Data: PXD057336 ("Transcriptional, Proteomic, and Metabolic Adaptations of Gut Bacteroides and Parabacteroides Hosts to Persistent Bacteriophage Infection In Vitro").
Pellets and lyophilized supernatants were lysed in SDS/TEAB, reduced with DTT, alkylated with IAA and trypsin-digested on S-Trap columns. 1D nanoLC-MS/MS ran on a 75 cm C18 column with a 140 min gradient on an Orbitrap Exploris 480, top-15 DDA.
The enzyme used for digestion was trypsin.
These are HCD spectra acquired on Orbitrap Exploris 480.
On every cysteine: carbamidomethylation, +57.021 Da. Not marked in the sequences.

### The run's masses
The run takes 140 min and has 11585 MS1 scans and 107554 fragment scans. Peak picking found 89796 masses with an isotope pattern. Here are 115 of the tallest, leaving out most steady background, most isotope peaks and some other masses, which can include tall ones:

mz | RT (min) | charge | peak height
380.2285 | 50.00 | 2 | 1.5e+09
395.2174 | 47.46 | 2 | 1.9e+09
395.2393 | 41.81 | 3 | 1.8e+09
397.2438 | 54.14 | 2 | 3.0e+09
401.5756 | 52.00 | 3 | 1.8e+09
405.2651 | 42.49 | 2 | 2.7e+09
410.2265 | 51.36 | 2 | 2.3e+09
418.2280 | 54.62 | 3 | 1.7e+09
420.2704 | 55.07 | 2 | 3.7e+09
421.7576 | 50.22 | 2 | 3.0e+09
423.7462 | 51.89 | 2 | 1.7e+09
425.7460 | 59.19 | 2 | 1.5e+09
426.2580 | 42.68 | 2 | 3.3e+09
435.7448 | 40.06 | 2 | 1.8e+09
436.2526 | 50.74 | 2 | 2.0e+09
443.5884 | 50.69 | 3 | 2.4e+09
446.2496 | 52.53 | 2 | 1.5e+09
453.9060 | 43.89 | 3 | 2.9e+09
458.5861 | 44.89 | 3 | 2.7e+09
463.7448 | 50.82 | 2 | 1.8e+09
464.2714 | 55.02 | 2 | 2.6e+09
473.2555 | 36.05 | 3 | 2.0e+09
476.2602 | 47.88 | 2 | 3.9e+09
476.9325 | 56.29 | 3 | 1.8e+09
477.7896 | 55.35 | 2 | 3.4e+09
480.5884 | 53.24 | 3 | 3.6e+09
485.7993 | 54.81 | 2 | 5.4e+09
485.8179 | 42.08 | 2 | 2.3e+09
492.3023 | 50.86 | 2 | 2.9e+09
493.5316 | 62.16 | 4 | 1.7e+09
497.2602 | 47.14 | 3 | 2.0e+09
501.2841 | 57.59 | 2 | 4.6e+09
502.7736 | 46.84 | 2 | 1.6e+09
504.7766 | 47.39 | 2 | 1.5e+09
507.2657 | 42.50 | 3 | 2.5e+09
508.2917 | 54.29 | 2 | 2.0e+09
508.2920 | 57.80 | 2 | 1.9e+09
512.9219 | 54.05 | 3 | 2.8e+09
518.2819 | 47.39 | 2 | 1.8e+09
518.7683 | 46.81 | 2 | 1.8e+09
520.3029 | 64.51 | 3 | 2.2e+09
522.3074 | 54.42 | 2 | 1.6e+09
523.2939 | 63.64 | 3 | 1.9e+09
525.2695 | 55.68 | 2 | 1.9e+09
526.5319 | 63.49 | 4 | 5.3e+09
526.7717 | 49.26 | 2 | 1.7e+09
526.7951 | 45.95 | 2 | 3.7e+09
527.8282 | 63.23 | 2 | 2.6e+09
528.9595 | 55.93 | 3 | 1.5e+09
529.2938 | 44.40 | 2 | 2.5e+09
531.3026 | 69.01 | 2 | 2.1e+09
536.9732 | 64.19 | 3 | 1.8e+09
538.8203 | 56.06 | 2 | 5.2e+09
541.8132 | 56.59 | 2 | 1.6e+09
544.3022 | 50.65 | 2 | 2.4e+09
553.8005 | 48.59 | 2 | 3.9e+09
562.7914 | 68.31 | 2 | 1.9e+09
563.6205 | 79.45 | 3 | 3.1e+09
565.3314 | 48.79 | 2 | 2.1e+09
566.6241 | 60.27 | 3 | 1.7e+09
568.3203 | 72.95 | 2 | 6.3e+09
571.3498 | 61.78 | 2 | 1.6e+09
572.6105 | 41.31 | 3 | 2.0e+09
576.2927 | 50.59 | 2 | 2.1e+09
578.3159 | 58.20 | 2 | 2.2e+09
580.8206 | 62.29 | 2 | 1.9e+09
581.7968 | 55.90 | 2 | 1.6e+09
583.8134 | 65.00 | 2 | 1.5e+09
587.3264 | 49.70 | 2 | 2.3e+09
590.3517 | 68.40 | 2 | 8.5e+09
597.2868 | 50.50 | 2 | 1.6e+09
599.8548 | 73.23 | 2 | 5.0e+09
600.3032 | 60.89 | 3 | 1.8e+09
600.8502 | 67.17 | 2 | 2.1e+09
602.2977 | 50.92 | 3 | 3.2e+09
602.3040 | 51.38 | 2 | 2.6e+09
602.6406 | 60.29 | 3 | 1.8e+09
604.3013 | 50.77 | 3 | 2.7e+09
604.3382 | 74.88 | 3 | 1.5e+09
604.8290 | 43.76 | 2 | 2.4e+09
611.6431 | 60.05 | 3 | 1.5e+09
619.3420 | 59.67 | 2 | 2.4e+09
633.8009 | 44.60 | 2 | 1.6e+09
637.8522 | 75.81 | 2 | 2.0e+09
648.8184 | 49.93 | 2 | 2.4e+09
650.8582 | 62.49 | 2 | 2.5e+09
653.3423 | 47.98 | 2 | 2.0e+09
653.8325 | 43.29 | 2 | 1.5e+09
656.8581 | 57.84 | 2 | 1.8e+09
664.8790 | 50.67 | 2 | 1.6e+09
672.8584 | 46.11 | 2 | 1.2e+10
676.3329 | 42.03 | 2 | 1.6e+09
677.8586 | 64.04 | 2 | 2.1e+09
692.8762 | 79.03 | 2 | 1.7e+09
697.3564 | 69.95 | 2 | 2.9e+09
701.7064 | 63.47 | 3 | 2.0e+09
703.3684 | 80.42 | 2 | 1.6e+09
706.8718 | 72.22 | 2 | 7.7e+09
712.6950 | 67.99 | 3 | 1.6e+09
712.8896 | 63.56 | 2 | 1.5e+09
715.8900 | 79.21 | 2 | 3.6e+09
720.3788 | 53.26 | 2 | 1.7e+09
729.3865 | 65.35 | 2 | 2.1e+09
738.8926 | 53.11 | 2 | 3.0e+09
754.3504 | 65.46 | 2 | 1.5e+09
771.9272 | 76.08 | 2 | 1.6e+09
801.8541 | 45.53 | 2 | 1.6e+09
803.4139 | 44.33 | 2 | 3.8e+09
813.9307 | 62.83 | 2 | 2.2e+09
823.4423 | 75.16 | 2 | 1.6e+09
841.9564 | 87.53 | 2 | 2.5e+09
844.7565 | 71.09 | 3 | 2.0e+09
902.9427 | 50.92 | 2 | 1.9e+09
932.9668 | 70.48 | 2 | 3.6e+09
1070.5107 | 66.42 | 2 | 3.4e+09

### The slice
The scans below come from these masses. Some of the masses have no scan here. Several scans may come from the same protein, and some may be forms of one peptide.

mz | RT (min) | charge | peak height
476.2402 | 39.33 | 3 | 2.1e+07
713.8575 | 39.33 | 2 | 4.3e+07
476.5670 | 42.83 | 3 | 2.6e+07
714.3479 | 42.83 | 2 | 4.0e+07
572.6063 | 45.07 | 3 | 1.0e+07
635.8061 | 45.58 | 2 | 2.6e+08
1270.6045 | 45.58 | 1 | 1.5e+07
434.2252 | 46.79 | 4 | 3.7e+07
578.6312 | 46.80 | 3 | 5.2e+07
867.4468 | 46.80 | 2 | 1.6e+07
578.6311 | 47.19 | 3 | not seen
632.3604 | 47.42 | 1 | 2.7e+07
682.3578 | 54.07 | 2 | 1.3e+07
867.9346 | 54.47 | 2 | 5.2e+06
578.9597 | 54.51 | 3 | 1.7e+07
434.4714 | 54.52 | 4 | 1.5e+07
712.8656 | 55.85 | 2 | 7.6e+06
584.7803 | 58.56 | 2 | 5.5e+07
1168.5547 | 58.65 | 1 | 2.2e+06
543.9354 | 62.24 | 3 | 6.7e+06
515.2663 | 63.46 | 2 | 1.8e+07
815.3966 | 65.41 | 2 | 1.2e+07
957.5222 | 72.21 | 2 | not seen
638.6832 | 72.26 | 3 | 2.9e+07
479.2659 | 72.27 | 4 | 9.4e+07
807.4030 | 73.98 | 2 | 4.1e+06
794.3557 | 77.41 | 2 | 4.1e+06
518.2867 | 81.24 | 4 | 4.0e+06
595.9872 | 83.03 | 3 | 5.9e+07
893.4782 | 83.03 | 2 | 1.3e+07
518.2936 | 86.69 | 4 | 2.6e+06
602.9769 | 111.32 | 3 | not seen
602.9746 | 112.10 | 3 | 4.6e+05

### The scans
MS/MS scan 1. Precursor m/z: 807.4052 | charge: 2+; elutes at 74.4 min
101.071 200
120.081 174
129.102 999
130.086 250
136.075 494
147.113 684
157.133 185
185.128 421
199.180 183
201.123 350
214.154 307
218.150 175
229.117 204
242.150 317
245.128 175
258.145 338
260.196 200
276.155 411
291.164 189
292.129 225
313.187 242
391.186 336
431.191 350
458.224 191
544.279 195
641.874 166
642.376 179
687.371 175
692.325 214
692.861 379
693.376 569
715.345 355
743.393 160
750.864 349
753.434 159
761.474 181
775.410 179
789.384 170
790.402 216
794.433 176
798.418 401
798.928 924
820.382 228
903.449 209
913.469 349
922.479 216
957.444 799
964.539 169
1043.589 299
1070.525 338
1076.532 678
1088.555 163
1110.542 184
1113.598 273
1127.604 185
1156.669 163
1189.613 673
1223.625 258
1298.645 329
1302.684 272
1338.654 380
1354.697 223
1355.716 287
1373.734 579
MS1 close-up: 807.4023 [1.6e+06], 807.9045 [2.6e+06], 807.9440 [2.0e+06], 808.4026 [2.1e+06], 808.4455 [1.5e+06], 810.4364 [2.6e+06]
Matched peaks: 147.113 = y1, 276.155 = y2, 391.186 = y3, 692.325 = y6, 820.382 = y7, 957.444 = y8, 1070.525 = y9, 1298.645 = y11, 715.345 = y12++, 750.864 = y13++, 185.128 = b2, 431.191 = b4, 544.279 = b5, 922.479 = b8, 1110.542 = b10, 1223.625 = b11, 1338.654 = b12, 129.102 = y1-H2O, 130.086 = y1-NH3, 258.145 = y2-H2O, 157.133 = a2, 101.071 = imm. Q
Matches:
  IAMDLLHQGMIDEK	99%
Another precursor seems to contribute: QIAILYCGTHGLLR [z=2] - 242.150 = b2, 313.187 = b3, 753.434 = y7, 913.469 = y8, 1076.532 = y9, 1189.613 = y10, 1373.734 = y12

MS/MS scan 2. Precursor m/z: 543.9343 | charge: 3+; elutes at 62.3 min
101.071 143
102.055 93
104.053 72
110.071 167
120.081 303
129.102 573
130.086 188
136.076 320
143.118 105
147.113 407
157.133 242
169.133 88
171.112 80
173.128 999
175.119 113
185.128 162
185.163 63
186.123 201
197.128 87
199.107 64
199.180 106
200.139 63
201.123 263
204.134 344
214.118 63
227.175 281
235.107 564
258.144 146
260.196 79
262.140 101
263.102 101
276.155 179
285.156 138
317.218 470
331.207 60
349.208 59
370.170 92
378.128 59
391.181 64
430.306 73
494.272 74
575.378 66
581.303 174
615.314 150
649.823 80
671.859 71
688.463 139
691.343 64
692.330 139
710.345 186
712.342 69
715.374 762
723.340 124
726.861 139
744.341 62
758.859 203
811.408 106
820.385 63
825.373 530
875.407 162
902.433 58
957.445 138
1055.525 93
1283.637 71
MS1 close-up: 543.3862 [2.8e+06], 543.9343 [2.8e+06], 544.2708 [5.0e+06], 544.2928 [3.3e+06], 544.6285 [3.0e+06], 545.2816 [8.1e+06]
Against scan 1, this peptide measures about 15.99 Da heavier. The peaks in common include that scan's b2, y1, y2, y3, y6, y7 and y8. Moved by the same mass, divided by the ion's charge: that scan's y12++ to 723.340, y13++ to 758.859.
Matched peaks: 147.113 = y1, 276.155 = y2, 391.181 = y3, 692.330 = y6, 820.385 = y7, 957.445 = y8, 649.823 = y11++, 723.340 = y12++, 758.859 = y13++, 185.128 = b2, 129.102 = y1-H2O, 130.086 = y1-NH3, 258.144 = y2-H2O, 691.343 = y12-CH4SO++, 726.861 = y13-CH4SO++, 157.133 = a2, 101.071 = imm. Q, 102.055 = imm. E, 104.053 = imm. M, 110.071 = imm. H
Matches:
  IAM[Oxidation]DLLHQGMIDEK	99%

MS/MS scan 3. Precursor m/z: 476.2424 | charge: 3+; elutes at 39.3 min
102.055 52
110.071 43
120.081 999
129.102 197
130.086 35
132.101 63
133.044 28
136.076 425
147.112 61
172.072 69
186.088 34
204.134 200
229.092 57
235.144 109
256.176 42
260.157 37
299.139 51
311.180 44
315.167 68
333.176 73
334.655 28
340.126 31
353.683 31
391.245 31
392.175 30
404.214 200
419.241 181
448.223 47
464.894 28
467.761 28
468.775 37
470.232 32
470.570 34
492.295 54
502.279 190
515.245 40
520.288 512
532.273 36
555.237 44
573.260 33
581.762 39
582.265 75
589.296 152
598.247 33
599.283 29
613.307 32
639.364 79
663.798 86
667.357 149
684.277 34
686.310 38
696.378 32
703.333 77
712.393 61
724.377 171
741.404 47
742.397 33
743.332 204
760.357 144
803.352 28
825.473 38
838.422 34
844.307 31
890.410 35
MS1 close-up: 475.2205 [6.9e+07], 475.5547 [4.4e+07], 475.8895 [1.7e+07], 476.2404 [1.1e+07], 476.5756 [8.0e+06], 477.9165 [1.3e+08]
Matched peaks: 147.112 = y1, 204.134 = y2, 333.176 = y3, 404.214 = y4, 532.273 = y5, 589.296 = y6, 703.333 = y7, 760.357 = y8, 256.176 = b2, 419.241 = b3, 520.288 = b4, 667.357 = b5, 724.377 = b6, 838.422 = b7, 448.223 = b8++, 129.102 = y1-H2O, 130.086 = y1-NH3, 315.167 = y3-H2O, 515.245 = y5-NH3, 686.310 = y7-NH3, 743.332 = y8-NH3, 890.410 = y9-NH3, 120.081 = b2-NH3++, 502.279 = b4-H2O, 353.683 = b6-H2O++, 391.245 = a3, 492.295 = a4, 639.364 = a5, 696.378 = a6, 470.232 = precursor-H2O+++, 470.570 = precursor-NH3+++, 172.072 = internal GN, 186.088 = internal GQ, 229.092 = internal GNG, 102.055 = imm. E, 136.076 = imm. Y
Matches:
  RVYTFGNGQAEGK	99%

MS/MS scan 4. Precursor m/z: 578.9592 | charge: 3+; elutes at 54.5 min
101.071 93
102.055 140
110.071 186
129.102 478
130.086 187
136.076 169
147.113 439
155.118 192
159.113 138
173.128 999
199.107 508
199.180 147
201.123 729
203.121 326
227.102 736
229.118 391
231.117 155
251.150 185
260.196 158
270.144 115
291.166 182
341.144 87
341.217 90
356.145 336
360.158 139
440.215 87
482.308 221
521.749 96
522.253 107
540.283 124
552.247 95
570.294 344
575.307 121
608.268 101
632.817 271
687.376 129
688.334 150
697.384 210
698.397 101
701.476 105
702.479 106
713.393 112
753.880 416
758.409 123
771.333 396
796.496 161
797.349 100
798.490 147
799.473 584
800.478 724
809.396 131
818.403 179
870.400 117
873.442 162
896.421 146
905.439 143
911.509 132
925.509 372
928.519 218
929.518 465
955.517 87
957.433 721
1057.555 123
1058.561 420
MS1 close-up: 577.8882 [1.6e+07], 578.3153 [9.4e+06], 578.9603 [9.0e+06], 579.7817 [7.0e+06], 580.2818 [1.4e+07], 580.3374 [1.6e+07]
Matched peaks: 147.113 = y1, 291.166 = y3, 713.393 = y7, 955.517 = y9, 575.307 = y11++, 632.817 = y12++, 753.880 = y14++, 818.403 = y15++, 229.118 = b2, 129.102 = y1-H2O, 130.086 = y1-NH3, 688.334 = y13-H2O++, 809.396 = y15-H2O++, 201.123 = a2, 102.055 = imm. E, 110.071 = imm. H
Matches:
  VELEN[Deamidated]GHEITAHISGK	98%

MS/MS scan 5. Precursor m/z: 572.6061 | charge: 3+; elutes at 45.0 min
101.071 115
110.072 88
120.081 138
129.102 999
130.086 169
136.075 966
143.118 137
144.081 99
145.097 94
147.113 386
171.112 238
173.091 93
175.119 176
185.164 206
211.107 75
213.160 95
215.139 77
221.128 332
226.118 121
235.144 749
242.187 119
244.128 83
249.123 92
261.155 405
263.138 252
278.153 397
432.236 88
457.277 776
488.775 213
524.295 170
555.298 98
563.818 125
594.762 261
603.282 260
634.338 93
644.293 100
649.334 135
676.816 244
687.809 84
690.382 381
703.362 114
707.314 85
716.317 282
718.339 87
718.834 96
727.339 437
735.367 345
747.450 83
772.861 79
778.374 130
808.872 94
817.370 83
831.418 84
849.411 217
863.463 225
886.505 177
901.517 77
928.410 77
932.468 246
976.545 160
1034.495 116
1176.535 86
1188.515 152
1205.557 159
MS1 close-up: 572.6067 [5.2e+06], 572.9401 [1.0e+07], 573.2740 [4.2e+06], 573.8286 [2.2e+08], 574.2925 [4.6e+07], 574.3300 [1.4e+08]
Matched peaks: 147.113 = y1, 278.153 = y2, 649.334 = y6, 778.374 = y7, 849.411 = y8, 1034.495 = y10, 1205.557 = y12, 603.282 = y12++, 676.816 = y13++, 727.339 = y14++, 808.872 = y15++, 263.138 = b2, 129.102 = y1-H2O, 130.086 = y1-NH3, 718.339 = y14-H2O++, 718.834 = y14-NH3++, 235.144 = a2, 221.128 = internal TF-CO, 249.123 = internal TF, 101.071 = imm. Q, 120.081 = imm. F, 136.075 = imm. Y
Matches:
  VYTFGNGQAEGKADMK	99%

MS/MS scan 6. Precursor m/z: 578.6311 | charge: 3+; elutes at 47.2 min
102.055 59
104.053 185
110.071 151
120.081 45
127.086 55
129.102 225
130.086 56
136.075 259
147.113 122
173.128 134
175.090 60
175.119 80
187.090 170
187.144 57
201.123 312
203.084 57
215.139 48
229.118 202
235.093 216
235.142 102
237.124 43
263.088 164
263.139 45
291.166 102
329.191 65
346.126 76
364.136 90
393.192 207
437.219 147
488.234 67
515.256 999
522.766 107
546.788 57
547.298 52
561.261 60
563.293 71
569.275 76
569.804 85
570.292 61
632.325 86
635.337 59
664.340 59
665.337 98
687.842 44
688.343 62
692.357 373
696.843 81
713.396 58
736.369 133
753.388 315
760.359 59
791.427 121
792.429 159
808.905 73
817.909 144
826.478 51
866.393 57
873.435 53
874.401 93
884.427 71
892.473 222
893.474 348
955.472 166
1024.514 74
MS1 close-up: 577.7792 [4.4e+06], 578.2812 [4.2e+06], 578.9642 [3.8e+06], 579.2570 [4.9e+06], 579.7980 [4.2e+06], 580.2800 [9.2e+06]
Against scan 4, this peptide measures about 0.98 Da lighter. The peaks in common include scan 4's b2, y1, y3 and y7. Shifted by that mass, divided by the ion's charge: scan 4's y12++ to 632.325, y14++ to 753.388, y15++ to 817.909.
Matched peaks: 147.113 = y1, 291.166 = y3, 713.396 = y7, 826.478 = y8, 546.788 = y10++, 632.325 = y12++, 696.843 = y13++, 753.388 = y14++, 817.909 = y15++, 229.118 = b2, 129.102 = y1-H2O, 130.086 = y1-NH3, 687.842 = y13-H2O++, 808.905 = y15-H2O++, 201.123 = a2, 102.055 = imm. E, 110.071 = imm. H, 688.343 = y13-H2O++ iso1
Matches:
  VELENGHEITAHISGK	99%
Another precursor seems to contribute: MMTVGGGSSSLK [z=2] - 263.088 = b2, 364.136 = b3, 635.337 = y7, 692.357 = y8, 791.427 = y9, 892.473 = y10

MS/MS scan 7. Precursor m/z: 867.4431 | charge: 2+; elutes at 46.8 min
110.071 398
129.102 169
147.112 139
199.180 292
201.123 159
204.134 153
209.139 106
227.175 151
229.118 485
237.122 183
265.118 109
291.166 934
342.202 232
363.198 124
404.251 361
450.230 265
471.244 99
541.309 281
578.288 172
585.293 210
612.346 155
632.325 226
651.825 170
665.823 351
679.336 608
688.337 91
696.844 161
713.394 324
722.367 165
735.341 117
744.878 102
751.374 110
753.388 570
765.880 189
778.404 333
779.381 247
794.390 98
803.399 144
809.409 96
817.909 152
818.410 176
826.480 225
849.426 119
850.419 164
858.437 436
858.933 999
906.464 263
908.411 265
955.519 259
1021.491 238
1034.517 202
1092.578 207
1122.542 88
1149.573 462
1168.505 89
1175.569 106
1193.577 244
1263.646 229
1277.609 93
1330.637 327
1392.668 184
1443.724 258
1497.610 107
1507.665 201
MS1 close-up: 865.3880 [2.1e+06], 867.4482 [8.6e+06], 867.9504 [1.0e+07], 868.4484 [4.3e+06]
The same neutral mass as scan 6, in a different charge state and at about the same time. The peaks in common include that scan's y1, y3, y7, y8, y12++, y13++, y14++ and y15++.
Matched peaks: 147.112 = y1, 204.134 = y2, 291.166 = y3, 404.251 = y4, 541.309 = y5, 612.346 = y6, 713.394 = y7, 826.480 = y8, 955.519 = y9, 1092.578 = y10, 1263.646 = y12, 632.325 = y12++, 696.844 = y13++, 753.388 = y14++, 817.909 = y15++, 229.118 = b2, 342.202 = b3, 471.244 = b4, 585.293 = b5, 908.411 = b8, 1021.491 = b9, 1122.542 = b10, 1193.577 = b11, 1330.637 = b12, 665.823 = b12++, 1443.724 = b13, 722.367 = b13++, 765.880 = b14++, 794.390 = b15++, 129.102 = y1-H2O, 688.337 = y13-NH3++, 744.878 = y14-NH3++, 1175.569 = b11-H2O, 201.123 = a2, 858.437 = precursor-H2O++, 858.933 = precursor-NH3++, 110.071 = imm. H, 818.410 = y15++ iso1
Matches:
  VELENGHEITAHISGK	99%

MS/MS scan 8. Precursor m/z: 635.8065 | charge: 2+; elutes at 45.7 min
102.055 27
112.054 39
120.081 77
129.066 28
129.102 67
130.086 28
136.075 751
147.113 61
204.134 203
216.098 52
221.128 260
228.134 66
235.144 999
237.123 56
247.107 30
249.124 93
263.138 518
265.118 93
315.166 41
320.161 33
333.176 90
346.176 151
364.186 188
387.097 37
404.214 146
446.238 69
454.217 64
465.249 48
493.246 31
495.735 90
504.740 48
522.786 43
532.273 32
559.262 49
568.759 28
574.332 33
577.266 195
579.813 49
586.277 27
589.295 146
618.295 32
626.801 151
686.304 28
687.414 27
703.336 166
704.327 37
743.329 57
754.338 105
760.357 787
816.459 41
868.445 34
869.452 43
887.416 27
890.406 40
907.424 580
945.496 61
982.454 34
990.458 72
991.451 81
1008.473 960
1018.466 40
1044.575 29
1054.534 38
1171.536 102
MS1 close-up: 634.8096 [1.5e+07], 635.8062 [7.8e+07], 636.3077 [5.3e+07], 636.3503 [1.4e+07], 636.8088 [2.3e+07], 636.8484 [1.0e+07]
Against scan 3, the neutral mass is about 156.11 Da lighter. The peaks in common include scan 3's y1, y2, y3, y4, y5, y6, y7 and y8. Moved by the same mass: scan 3's b3 to 263.138 (b2 here), b4 to 364.186 (b3 here).
Matched peaks: 147.113 = y1, 204.134 = y2, 333.176 = y3, 404.214 = y4, 532.273 = y5, 589.295 = y6, 703.336 = y7, 760.357 = y8, 907.424 = y9, 454.217 = y9++, 1008.473 = y10, 504.740 = y10++, 1171.536 = y11, 586.277 = y11++, 263.138 = b2, 364.186 = b3, 129.102 = y1-H2O, 130.086 = y1-NH3, 315.166 = y3-H2O, 686.304 = y7-NH3, 743.329 = y8-NH3, 890.406 = y9-NH3, 990.458 = y10-H2O, 991.451 = y10-NH3, 495.735 = y10-H2O++, 577.266 = y11-H2O++, 346.176 = b3-H2O, 493.246 = b4-H2O, 235.144 = a2, 626.801 = precursor-H2O++, 221.128 = internal TF-CO, 237.123 = internal YT-CO, 247.107 = internal YT-H2O, 249.124 = internal TF, 265.118 = internal YT, 102.055 = imm. E, 120.081 = imm. F, 136.075 = imm. Y
Matches:
  VYTFGNGQAEGK	99%
Another precursor seems to contribute: LNVEEIKPSSR [z=2] - 228.134 = b2, 446.238 = y4, 574.332 = y5, 687.414 = y6, 816.459 = y7, 945.496 = y8

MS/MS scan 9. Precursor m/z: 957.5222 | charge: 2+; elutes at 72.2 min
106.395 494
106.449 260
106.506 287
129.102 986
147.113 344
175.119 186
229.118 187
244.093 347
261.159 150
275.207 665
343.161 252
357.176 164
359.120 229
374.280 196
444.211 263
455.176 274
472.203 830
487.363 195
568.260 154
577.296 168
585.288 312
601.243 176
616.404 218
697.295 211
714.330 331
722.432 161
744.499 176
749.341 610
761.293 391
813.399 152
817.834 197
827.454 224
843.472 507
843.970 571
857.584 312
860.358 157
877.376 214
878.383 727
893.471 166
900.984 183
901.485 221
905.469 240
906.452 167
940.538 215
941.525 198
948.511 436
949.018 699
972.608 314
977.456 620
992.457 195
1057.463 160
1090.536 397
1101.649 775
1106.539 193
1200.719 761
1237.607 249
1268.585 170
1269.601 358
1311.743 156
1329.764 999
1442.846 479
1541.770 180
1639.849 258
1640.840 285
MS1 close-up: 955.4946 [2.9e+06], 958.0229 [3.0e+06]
Matched peaks: 147.113 = y1, 275.207 = y2, 374.280 = y3, 487.363 = y4, 616.404 = y5, 744.499 = y6, 857.584 = y7, 972.608 = y8, 1101.649 = y9, 1200.719 = y10, 1329.764 = y11, 1442.846 = y12, 843.472 = y14++, 900.984 = y15++, 229.118 = b2, 343.161 = b3, 472.203 = b4, 585.288 = b5, 714.330 = b6, 813.399 = b7, 1057.463 = b9, 1639.849 = b14, 129.102 = y1-H2O, 1311.743 = y11-H2O, 455.176 = b4-NH3, 568.260 = b5-NH3, 444.211 = a4, 948.511 = precursor-H2O++, 949.018 = precursor-NH3++, 244.093 = internal NE, 357.176 = internal NEL, 359.120 = internal DNE, 843.970 = y14++ iso1, 901.485 = y15++ iso1, 1640.840 = b14 iso1
Matches:
  LDNELEVEDLKELVKK	99%
Another precursor seems to contribute: LADCSSKDPEECELFLVEGDSAGGSAK [z=3] - 577.296 = y7, 749.341 = y9, 877.376 = b8, 878.383 = y10, 977.456 = y11, 1090.536 = y12, 1237.607 = y13

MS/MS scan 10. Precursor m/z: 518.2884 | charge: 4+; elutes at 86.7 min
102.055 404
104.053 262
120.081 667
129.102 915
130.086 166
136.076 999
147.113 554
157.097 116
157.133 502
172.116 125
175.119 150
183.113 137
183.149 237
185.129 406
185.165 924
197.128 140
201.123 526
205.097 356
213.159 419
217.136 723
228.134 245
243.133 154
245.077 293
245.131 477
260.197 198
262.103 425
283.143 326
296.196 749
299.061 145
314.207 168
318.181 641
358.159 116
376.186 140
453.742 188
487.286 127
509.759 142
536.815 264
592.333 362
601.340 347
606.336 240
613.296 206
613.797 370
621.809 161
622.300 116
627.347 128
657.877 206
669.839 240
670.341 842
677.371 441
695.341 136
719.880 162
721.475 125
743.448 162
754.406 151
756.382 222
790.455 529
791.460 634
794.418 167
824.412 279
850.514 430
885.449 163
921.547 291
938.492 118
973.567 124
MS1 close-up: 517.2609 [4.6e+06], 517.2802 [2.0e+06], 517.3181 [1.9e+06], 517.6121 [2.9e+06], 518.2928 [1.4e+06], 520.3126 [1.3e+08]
Matched peaks: 147.113 = y1, 973.567 = y8, 487.286 = y8++, 536.815 = y9++, 601.340 = y10++, 657.877 = y11++, 157.097 = b2, 627.347 = b6, 756.382 = b7, 130.086 = y1-NH3, 592.333 = y10-H2O++, 129.102 = a2, 102.055 = imm. E
Matches:
  GVKLDNELEVEDLKELVK	90%

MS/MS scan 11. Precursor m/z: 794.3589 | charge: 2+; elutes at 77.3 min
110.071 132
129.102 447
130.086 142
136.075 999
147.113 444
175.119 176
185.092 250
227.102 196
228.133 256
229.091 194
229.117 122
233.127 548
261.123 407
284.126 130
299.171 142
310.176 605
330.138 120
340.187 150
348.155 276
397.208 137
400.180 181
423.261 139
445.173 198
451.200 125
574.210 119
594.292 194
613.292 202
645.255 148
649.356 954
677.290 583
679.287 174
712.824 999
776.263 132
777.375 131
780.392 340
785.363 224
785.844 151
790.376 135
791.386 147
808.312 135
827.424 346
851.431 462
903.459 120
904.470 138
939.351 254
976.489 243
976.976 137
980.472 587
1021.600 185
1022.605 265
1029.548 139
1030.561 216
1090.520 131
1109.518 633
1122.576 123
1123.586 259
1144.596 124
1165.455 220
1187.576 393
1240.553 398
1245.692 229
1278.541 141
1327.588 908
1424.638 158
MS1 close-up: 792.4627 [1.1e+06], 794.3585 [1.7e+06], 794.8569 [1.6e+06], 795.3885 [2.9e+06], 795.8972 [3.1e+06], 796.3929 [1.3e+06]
Matched peaks: 147.113 = y1, 310.176 = y2, 423.261 = y3, 649.356 = y5, 780.392 = y6, 851.431 = y7, 980.472 = y8, 1109.518 = y9, 1240.553 = y10, 1327.588 = y11, 1424.638 = y12, 712.824 = y12++, 261.123 = b2, 348.155 = b3, 808.312 = b7, 939.351 = b8, 1165.455 = b10, 1278.541 = b11, 129.102 = y1-H2O, 130.086 = y1-NH3, 233.127 = a2, 785.844 = precursor-NH3++, 185.092 = internal PS, 227.102 = internal PE, 340.187 = internal PEI, 445.173 = internal PSME, 645.255 = internal PSMEEA, 136.075 = imm. Y
Matches:
  YPSMEEAMPEIYK	99%
Another precursor seems to contribute: LDGNPGELIPEEM[Oxidation]R [z=2] - 175.119 = y1, 229.117 = b2, 400.180 = b4, 677.290 = y5, 790.376 = y6, 903.459 = y7

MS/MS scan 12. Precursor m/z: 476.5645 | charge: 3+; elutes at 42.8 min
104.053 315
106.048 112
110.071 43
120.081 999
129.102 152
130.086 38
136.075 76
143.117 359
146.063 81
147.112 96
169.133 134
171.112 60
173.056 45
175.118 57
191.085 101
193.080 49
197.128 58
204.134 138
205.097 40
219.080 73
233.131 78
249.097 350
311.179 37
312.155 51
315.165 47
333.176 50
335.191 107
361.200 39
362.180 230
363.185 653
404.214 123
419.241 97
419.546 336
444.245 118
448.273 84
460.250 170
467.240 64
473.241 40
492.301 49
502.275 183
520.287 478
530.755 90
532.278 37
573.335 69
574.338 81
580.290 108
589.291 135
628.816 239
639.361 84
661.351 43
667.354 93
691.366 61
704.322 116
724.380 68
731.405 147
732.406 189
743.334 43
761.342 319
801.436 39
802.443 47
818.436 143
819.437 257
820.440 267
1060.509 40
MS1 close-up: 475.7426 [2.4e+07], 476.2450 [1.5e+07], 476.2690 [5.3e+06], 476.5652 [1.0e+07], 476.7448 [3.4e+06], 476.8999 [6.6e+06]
Against scan 3, this peptide measures about 0.97 Da heavier. Recurring here: that scan's b5, b6, y1, y2, y3, y4, y5 and y6.
Matched peaks: 147.112 = y1, 204.134 = y2, 333.176 = y3, 404.214 = y4, 532.278 = y5, 589.291 = y6, 704.322 = y7, 761.342 = y8, 419.241 = b3, 520.287 = b4, 667.354 = b5, 724.380 = b6, 129.102 = y1-H2O, 130.086 = y1-NH3, 315.165 = y3-H2O, 743.334 = y8-H2O, 120.081 = b2-NH3++, 502.275 = b4-H2O, 639.361 = a5, 136.075 = imm. Y
Matches:
  RVYTFGN[Deamidated]GQAEGK	90%

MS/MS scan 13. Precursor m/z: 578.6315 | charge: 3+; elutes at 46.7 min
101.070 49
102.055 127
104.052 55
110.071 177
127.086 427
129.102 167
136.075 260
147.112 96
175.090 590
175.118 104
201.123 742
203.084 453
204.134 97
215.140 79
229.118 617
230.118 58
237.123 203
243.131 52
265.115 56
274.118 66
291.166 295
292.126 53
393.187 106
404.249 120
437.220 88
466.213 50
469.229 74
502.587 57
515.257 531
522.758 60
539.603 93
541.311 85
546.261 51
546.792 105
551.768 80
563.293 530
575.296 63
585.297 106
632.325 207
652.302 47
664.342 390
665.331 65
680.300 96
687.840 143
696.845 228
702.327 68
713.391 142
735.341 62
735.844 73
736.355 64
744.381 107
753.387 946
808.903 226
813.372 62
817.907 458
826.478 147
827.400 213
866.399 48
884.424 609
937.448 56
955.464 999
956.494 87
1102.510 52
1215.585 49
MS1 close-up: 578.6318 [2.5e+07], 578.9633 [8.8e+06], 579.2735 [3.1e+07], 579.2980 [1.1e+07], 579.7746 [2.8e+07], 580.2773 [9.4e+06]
The same neutral mass as scan 7, in a different charge state and at about the same time. The peaks in common include scan 7's y4, y5, y7, y8, y12++, y13++, y14++ and y15++.
Matched peaks: 147.112 = y1, 204.134 = y2, 291.166 = y3, 404.249 = y4, 541.311 = y5, 713.391 = y7, 826.478 = y8, 546.792 = y10++, 632.325 = y12++, 696.845 = y13++, 753.387 = y14++, 817.907 = y15++, 229.118 = b2, 129.102 = y1-H2O, 687.840 = y13-H2O++, 744.381 = y14-H2O++, 808.903 = y15-H2O++, 201.123 = a2, 215.140 = internal IT, 243.131 = internal EL, 102.055 = imm. E, 110.071 = imm. H
Matches:
  VELENGHEITAHISGK	99%
Another precursor seems to contribute: AMAGYTPYQR [z=2] - 175.118 = y1, 203.084 = b2, 563.293 = y4, 664.342 = y5, 827.400 = y6, 884.424 = y7, 955.464 = y8

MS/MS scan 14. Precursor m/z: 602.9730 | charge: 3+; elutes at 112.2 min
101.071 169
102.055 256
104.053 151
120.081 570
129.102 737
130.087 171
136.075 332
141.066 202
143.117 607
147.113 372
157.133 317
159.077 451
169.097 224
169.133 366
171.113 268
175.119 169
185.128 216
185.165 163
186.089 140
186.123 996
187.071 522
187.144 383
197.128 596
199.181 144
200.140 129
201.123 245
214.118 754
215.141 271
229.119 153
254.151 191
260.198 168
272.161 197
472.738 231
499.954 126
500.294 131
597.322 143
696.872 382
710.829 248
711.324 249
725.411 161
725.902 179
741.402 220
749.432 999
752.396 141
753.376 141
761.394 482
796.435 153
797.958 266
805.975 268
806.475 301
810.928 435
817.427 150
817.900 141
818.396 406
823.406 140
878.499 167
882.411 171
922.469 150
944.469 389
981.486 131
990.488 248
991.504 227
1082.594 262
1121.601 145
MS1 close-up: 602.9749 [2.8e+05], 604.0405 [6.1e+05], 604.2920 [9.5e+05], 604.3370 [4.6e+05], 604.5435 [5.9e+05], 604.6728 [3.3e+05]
Matched peaks: 147.113 = y1, 696.872 = y13++, 761.394 = y14++, 810.928 = y15++, 187.071 = b2, 129.102 = y1-H2O, 130.087 = y1-NH3, 752.396 = y14-H2O++, 159.077 = a2, 102.055 = imm. E, 104.053 = imm. M
Matches:
  GEVESAIAKVEELMSSK	90%

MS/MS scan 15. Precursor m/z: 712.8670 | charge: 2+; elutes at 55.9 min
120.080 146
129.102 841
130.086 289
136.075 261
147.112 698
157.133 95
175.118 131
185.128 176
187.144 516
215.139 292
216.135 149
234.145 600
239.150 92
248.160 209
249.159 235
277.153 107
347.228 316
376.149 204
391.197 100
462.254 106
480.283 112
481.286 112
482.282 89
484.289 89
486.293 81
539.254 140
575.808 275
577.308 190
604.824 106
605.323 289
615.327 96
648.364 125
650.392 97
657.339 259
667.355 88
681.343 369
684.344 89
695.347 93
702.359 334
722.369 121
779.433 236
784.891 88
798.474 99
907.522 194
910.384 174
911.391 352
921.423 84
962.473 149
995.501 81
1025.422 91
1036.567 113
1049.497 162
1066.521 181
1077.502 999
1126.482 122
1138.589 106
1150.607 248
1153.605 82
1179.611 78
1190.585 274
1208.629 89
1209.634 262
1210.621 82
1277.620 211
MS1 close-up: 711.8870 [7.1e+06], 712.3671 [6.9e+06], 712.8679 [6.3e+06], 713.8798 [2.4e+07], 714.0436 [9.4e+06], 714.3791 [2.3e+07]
Matched peaks: 147.112 = y1, 234.145 = y2, 347.228 = y3, 462.254 = y4, 722.369 = y6, 484.289 = b4, 615.327 = b5, 702.359 = b6, 962.473 = b8, 1077.502 = b9, 539.254 = b9++, 1190.585 = b10, 1277.620 = b11, 129.102 = y1-H2O, 130.086 = y1-NH3, 216.135 = y2-H2O, 239.150 = b2-NH3, 684.344 = b6-H2O, 376.149 = internal PYD, 136.075 = imm. Y
Matches:
  VRVEMSPYDLSK isolated at M+1	99%

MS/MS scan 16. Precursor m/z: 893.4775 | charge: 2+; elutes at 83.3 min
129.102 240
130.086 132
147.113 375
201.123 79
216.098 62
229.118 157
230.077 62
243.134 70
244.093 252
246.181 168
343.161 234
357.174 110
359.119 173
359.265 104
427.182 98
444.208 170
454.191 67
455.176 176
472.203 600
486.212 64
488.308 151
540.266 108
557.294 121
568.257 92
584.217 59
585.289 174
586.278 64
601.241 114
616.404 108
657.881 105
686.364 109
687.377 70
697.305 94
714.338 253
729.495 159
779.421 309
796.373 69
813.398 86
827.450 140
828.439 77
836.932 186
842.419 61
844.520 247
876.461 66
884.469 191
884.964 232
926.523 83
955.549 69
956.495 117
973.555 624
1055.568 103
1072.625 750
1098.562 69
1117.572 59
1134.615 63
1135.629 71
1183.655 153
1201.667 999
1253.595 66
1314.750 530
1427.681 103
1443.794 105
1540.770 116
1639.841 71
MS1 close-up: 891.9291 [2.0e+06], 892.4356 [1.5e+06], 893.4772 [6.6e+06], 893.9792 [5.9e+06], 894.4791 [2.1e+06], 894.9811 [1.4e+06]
Compared with scan 9, this peptide measures about 128.09 Da lighter. Shared peaks include that scan's b2, b3, b4, b5, b7, b14 and y1. Moved by the same mass: scan 9's y4 to 359.265 (y3 here), y5 to 488.308 (y4 here), y6 to 616.404 (y5 here), y8 to 844.520 (y7 here), y9 to 973.555 (y8 here).
Matched peaks: 147.113 = y1, 246.181 = y2, 359.265 = y3, 488.308 = y4, 616.404 = y5, 844.520 = y7, 973.555 = y8, 1072.625 = y9, 1201.667 = y10, 1314.750 = y11, 657.881 = y11++, 1443.794 = y12, 779.421 = y13++, 836.932 = y14++, 229.118 = b2, 343.161 = b3, 472.203 = b4, 585.289 = b5, 813.398 = b7, 1427.681 = b12, 1540.770 = b13, 1639.841 = b14, 129.102 = y1-H2O, 130.086 = y1-NH3, 955.549 = y8-H2O, 1183.655 = y10-H2O, 454.191 = b4-H2O, 455.176 = b4-NH3, 568.257 = b5-NH3, 697.305 = b6-NH3, 796.373 = b7-NH3, 201.123 = a2, 444.208 = a4, 557.294 = a5, 884.469 = precursor-H2O++, 884.964 = precursor-NH3++, 216.098 = internal NE-CO, 230.077 = internal DN, 243.134 = internal EL, 244.093 = internal NE, 357.174 = internal NEL, 359.119 = internal DNE
Matches:
  LDNELEVEDLKELVK	99%

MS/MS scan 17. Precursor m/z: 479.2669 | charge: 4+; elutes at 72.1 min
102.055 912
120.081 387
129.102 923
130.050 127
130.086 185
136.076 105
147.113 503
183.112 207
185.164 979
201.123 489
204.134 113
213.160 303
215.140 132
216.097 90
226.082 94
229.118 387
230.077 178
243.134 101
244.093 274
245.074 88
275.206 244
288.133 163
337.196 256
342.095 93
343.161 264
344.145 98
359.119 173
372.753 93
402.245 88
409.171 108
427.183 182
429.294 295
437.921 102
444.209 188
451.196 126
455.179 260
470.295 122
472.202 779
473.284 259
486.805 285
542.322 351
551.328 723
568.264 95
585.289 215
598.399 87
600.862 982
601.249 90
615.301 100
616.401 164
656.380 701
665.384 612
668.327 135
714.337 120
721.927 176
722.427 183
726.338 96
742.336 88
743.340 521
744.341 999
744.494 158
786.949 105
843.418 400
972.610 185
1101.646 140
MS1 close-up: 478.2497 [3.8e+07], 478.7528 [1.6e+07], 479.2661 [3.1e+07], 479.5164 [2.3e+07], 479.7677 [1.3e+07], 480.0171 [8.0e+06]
The same neutral mass as scan 9, at another charge and at about the same time. The peaks in common include scan 9's b4, b5, y1, y2, y5, y6, y8 and y9.
Matched peaks: 147.113 = y1, 275.206 = y2, 616.401 = y5, 744.494 = y6, 372.753 = y6++, 429.294 = y7++, 972.610 = y8, 486.805 = y8++, 1101.646 = y9, 551.328 = y9++, 600.862 = y10++, 665.384 = y11++, 721.927 = y12++, 229.118 = b2, 343.161 = b3, 472.202 = b4, 585.289 = b5, 129.102 = y1-H2O, 130.086 = y1-NH3, 542.322 = y9-H2O++, 656.380 = y11-H2O++, 455.179 = b4-NH3, 568.264 = b5-NH3, 201.123 = a2, 444.209 = a4, 185.164 = internal LV-CO, 213.160 = internal LV, 215.140 = internal EL-CO, 216.097 = internal NE-CO, 226.082 = internal NE-H2O, 230.077 = internal DN, 243.134 = internal EL, 244.093 = internal NE, 344.145 = internal VED, 359.119 = internal DNE, 470.295 = internal KELV, 102.055 = imm. E, 722.427 = y12++ iso1
Matches:
  LDNELEVEDLKELVKK	99%

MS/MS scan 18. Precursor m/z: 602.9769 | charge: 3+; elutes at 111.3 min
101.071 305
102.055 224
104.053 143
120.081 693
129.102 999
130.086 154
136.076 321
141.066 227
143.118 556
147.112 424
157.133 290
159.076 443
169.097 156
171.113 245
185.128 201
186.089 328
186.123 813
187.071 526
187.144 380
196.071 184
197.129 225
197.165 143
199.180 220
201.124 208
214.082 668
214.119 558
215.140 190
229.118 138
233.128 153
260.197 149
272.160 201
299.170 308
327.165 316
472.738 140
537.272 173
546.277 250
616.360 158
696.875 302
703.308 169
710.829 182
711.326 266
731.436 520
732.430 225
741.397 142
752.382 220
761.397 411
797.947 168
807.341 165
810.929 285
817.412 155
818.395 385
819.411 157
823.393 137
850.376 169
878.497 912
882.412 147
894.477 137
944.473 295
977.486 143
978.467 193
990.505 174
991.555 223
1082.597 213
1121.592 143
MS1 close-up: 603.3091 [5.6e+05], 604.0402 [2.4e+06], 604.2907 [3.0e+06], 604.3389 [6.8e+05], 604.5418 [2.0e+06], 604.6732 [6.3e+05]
The same precursor as scan 14. Recurring here: scan 14's b2, y1, y13++, y14++ and y15++.
Matched peaks: 147.112 = y1, 823.393 = y7, 1121.592 = y10, 696.875 = y13++, 761.397 = y14++, 810.929 = y15++, 187.071 = b2, 129.102 = y1-H2O, 130.086 = y1-NH3, 752.382 = y14-H2O++, 159.076 = a2, 102.055 = imm. E, 104.053 = imm. M
Matches:
  GEVESAIAKVEELMSSK	90%

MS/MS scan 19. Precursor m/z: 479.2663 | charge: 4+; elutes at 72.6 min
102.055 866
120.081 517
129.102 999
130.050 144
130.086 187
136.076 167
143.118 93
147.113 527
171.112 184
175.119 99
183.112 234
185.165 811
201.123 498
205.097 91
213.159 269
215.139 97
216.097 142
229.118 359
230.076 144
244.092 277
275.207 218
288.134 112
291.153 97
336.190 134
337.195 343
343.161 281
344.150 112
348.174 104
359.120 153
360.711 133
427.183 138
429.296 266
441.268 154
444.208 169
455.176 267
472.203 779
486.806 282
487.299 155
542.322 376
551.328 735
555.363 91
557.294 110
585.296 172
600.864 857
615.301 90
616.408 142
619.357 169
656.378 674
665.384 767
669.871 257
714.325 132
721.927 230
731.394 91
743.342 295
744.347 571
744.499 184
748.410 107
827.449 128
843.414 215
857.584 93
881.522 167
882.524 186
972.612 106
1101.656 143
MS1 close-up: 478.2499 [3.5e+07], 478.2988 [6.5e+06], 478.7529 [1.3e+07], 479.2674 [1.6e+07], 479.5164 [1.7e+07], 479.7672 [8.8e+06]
The same precursor as scan 17 and at about the same time. The peaks in common include that scan's y7++, y8, y8++, y9, y9++, y10++, y11++ and y12++.
Matched peaks: 147.113 = y1, 275.207 = y2, 616.408 = y5, 744.499 = y6, 857.584 = y7, 429.296 = y7++, 972.612 = y8, 486.806 = y8++, 1101.656 = y9, 551.328 = y9++, 600.864 = y10++, 665.384 = y11++, 721.927 = y12++, 229.118 = b2, 343.161 = b3, 472.203 = b4, 714.325 = b6, 129.102 = y1-H2O, 130.086 = y1-NH3, 542.322 = y9-H2O++, 656.378 = y11-H2O++, 455.176 = b4-NH3, 201.123 = a2, 444.208 = a4, 185.165 = internal LV-CO, 213.159 = internal LV, 216.097 = internal NE-CO, 230.076 = internal DN, 244.092 = internal NE, 359.120 = internal DNE, 102.055 = imm. E
Matches:
  LDNELEVEDLKELVKK	99%

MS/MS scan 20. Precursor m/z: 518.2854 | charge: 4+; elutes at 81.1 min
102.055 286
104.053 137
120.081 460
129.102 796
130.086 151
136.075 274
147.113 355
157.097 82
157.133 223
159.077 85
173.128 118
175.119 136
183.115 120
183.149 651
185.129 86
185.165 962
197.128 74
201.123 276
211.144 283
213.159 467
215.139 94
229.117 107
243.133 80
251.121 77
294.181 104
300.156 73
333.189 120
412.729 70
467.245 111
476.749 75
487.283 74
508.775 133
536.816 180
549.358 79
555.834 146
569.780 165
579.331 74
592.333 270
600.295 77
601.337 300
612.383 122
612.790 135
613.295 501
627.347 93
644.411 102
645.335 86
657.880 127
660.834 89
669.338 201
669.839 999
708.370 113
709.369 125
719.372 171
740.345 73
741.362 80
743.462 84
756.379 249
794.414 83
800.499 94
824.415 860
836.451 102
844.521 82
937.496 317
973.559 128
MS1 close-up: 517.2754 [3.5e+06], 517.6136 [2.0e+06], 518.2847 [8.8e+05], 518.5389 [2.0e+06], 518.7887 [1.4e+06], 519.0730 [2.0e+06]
Same precursor as scan 10, but 6 min earlier. The peaks in common include scan 10's b2, b6, y1, y8, y8++, y9++, y10++ and y11++.
Matched peaks: 147.113 = y1, 844.521 = y7, 973.559 = y8, 487.283 = y8++, 536.816 = y9++, 601.337 = y10++, 657.880 = y11++, 157.097 = b2, 627.347 = b6, 130.086 = y1-NH3, 592.333 = y10-H2O++, 129.102 = a2, 102.055 = imm. E
Matches:
  GVKLDNELEVEDLKELVK	90%

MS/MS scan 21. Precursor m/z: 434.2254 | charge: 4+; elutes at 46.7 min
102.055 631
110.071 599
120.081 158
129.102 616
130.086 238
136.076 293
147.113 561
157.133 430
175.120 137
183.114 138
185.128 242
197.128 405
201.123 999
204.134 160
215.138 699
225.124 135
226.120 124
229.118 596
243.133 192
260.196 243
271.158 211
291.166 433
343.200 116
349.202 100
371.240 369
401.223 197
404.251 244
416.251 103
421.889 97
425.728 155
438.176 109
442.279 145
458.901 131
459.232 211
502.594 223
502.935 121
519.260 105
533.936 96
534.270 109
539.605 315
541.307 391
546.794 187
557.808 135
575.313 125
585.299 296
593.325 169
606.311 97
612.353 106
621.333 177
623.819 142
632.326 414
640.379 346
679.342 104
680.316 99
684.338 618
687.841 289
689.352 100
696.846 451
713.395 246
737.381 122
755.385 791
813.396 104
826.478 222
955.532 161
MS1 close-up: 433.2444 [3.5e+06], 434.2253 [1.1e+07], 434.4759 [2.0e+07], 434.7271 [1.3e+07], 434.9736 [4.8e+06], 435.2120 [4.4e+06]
Same neutral mass as scan 13, at another charge and at about the same time. Recurring here: scan 13's y3, y4, y5, y7, y8, y10++, y12++ and y13++.
Matched peaks: 147.113 = y1, 204.134 = y2, 291.166 = y3, 404.251 = y4, 541.307 = y5, 271.158 = y5++, 612.353 = y6, 713.395 = y7, 826.478 = y8, 955.532 = y9, 546.794 = y10++, 575.313 = y11++, 632.326 = y12++, 421.889 = y12+++, 696.846 = y13++, 502.594 = y14+++, 229.118 = b2, 129.102 = y1-H2O, 130.086 = y1-NH3, 623.819 = y12-NH3++, 687.841 = y13-H2O++, 201.123 = a2, 197.128 = internal IT-H2O, 215.138 = internal IT, 225.124 = internal EL-H2O, 243.133 = internal EL, 438.176 = internal ENGH, 102.055 = imm. E, 110.071 = imm. H
Matches:
  VELENGHEITAHISGK	99%

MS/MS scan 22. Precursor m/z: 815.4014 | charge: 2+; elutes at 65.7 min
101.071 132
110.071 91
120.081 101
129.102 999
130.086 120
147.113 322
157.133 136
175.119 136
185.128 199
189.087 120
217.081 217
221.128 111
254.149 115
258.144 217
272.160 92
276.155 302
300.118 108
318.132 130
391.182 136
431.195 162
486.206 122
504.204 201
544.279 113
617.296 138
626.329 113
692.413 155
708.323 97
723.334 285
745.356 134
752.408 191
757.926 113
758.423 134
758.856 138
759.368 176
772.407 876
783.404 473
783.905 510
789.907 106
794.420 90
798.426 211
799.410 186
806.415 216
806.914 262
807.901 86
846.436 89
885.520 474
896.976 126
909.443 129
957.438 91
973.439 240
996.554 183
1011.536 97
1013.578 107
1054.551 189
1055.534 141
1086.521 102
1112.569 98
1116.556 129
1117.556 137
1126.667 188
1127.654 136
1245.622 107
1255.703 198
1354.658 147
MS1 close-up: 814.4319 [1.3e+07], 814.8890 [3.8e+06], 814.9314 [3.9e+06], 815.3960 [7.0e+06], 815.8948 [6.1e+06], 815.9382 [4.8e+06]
Same neutral mass as scan 2, at another charge, but 3 min later. A modification may sit on another residue here, which would move the fragments between the two sites. The peaks in common include that scan's b2, y1, y2, y3, y12++ and y13++.
Matched peaks: 147.113 = y1, 276.155 = y2, 391.182 = y3, 708.323 = y6, 973.439 = y8, 1086.521 = y9, 723.334 = y12++, 758.856 = y13++, 185.128 = b2, 431.195 = b4, 544.279 = b5, 794.420 = b7, 1354.658 = b12, 129.102 = y1-H2O, 130.086 = y1-NH3, 258.144 = y2-H2O, 909.443 = y8-CH4SO, 157.133 = a2, 783.404 = precursor-CH4SO++, 101.071 = imm. Q, 110.071 = imm. H, 783.905 = precursor-CH4SO++ iso1
Matches:
  IAMDLLHQGM[Oxidation]IDEK	99%

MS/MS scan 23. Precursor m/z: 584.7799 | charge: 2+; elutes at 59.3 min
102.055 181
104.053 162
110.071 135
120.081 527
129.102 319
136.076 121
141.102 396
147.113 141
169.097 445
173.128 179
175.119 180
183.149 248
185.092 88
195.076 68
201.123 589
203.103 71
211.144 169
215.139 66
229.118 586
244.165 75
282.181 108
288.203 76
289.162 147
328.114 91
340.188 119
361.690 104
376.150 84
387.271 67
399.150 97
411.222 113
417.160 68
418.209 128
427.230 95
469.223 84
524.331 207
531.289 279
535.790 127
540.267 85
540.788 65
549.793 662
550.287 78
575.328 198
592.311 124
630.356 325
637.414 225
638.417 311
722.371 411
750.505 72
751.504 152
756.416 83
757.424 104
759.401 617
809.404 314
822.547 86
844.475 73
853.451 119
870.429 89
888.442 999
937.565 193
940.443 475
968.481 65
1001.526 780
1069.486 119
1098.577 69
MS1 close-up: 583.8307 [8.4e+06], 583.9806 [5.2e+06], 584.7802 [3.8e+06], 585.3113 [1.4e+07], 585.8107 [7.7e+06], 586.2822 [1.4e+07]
Matched peaks: 147.113 = y1, 722.371 = y6, 361.690 = y6++, 809.404 = y7, 940.443 = y8, 1069.486 = y9, 229.118 = b2, 129.102 = y1-H2O, 201.123 = a2, 376.150 = internal PYD, 102.055 = imm. E, 104.053 = imm. M, 136.076 = imm. Y
Matches:
  VEMSPYDLSK	99%
Another precursor seems to contribute: APLEEVIENR [z=2] - 169.097 = b2, 175.119 = y1, 282.181 = b3, 289.162 = y2, 411.222 = b4, 531.289 = y4, 540.267 = b5, 630.356 = y5, 759.401 = y6, 888.442 = y7, 1001.526 = y8, 1098.577 = y9

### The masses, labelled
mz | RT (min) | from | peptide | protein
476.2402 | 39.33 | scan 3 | RVYTFGNGQAEGK | Pyruvate, phosphate dikinase (A0A412PJ88)
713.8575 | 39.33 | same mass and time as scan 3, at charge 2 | RVYTFGNGQAEGK | Pyruvate, phosphate dikinase (A0A412PJ88)
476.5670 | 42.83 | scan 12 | RVYTFGN[Deamidated]GQAEGK | Pyruvate, phosphate dikinase (A0A412PJ88)
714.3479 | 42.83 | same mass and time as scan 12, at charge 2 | RVYTFGN[Deamidated]GQAEGK | Pyruvate, phosphate dikinase (A0A412PJ88)
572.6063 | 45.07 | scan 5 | VYTFGNGQAEGKADMK | Pyruvate, phosphate dikinase (A0A412PJ88)
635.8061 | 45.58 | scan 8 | VYTFGNGQAEGK | Pyruvate, phosphate dikinase (A0A412PJ88)
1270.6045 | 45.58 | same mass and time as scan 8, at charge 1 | VYTFGNGQAEGK | Pyruvate, phosphate dikinase (A0A412PJ88)
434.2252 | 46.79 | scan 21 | VELENGHEITAHISGK | infA
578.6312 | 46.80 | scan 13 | VELENGHEITAHISGK | infA
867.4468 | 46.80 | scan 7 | VELENGHEITAHISGK | infA
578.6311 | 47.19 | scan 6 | VELENGHEITAHISGK | infA
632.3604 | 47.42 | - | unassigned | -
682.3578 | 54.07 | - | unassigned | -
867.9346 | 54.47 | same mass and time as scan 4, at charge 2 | VELEN[Deamidated]GHEITAHISGK | infA
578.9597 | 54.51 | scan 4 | VELEN[Deamidated]GHEITAHISGK | infA
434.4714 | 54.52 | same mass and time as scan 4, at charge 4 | VELEN[Deamidated]GHEITAHISGK | infA
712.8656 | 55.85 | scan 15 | VRVEMSPYDLSK isolated at M+1 | infA
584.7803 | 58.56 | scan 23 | VEMSPYDLSK | infA
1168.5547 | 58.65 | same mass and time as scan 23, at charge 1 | VEMSPYDLSK | infA
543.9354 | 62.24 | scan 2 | IAM[Oxidation]DLLHQGMIDEK | Pyruvate, phosphate dikinase (A0A412PJ88)
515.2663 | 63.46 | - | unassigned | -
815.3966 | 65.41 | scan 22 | IAMDLLHQGM[Oxidation]IDEK | Pyruvate, phosphate dikinase (A0A412PJ88)
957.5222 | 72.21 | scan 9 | LDNELEVEDLKELVKK | Pyruvate, phosphate dikinase (A0A412PJ88)
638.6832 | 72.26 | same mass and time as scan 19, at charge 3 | LDNELEVEDLKELVKK | Pyruvate, phosphate dikinase (A0A412PJ88)
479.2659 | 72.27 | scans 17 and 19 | LDNELEVEDLKELVKK | Pyruvate, phosphate dikinase (A0A412PJ88)
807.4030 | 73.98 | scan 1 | IAMDLLHQGMIDEK | Pyruvate, phosphate dikinase (A0A412PJ88)
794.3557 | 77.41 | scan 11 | YPSMEEAMPEIYK | Pyruvate, phosphate dikinase (A0A412PJ88)
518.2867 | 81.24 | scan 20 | GVKLDNELEVEDLKELVK | Pyruvate, phosphate dikinase (A0A412PJ88)
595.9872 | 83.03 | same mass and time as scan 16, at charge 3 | LDNELEVEDLKELVK | Pyruvate, phosphate dikinase (A0A412PJ88)
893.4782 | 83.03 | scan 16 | LDNELEVEDLKELVK | Pyruvate, phosphate dikinase (A0A412PJ88)
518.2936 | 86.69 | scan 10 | GVKLDNELEVEDLKELVK | Pyruvate, phosphate dikinase (A0A412PJ88)
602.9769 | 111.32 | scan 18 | GEVESAIAKVEELMSSK | Pyruvate, phosphate dikinase (A0A412PJ88)
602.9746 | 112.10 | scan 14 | GEVESAIAKVEELMSSK | Pyruvate, phosphate dikinase (A0A412PJ88)

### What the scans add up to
- Scans 1, 2, 3, 5, 8, 9, 10, 11, 12, 14, 16, 17, 18, 19, 20 and 22: 9 peptides of Pyruvate, phosphate dikinase (DWX27_00465, A0A412PJ88, Bacteroides intestinalis). These scans cover residues 5-21, 69-85, 176-194, 325-337 and 383-396 of its 908 residues.
- Scans 4, 6, 7, 13, 15, 21 and 23: 3 peptides of Translation initiation factor IF-1 (infA, Q8A498, Bacteroides thetaiotaomicron). These scans cover residues 24-39 and 53-64 of its 72 residues.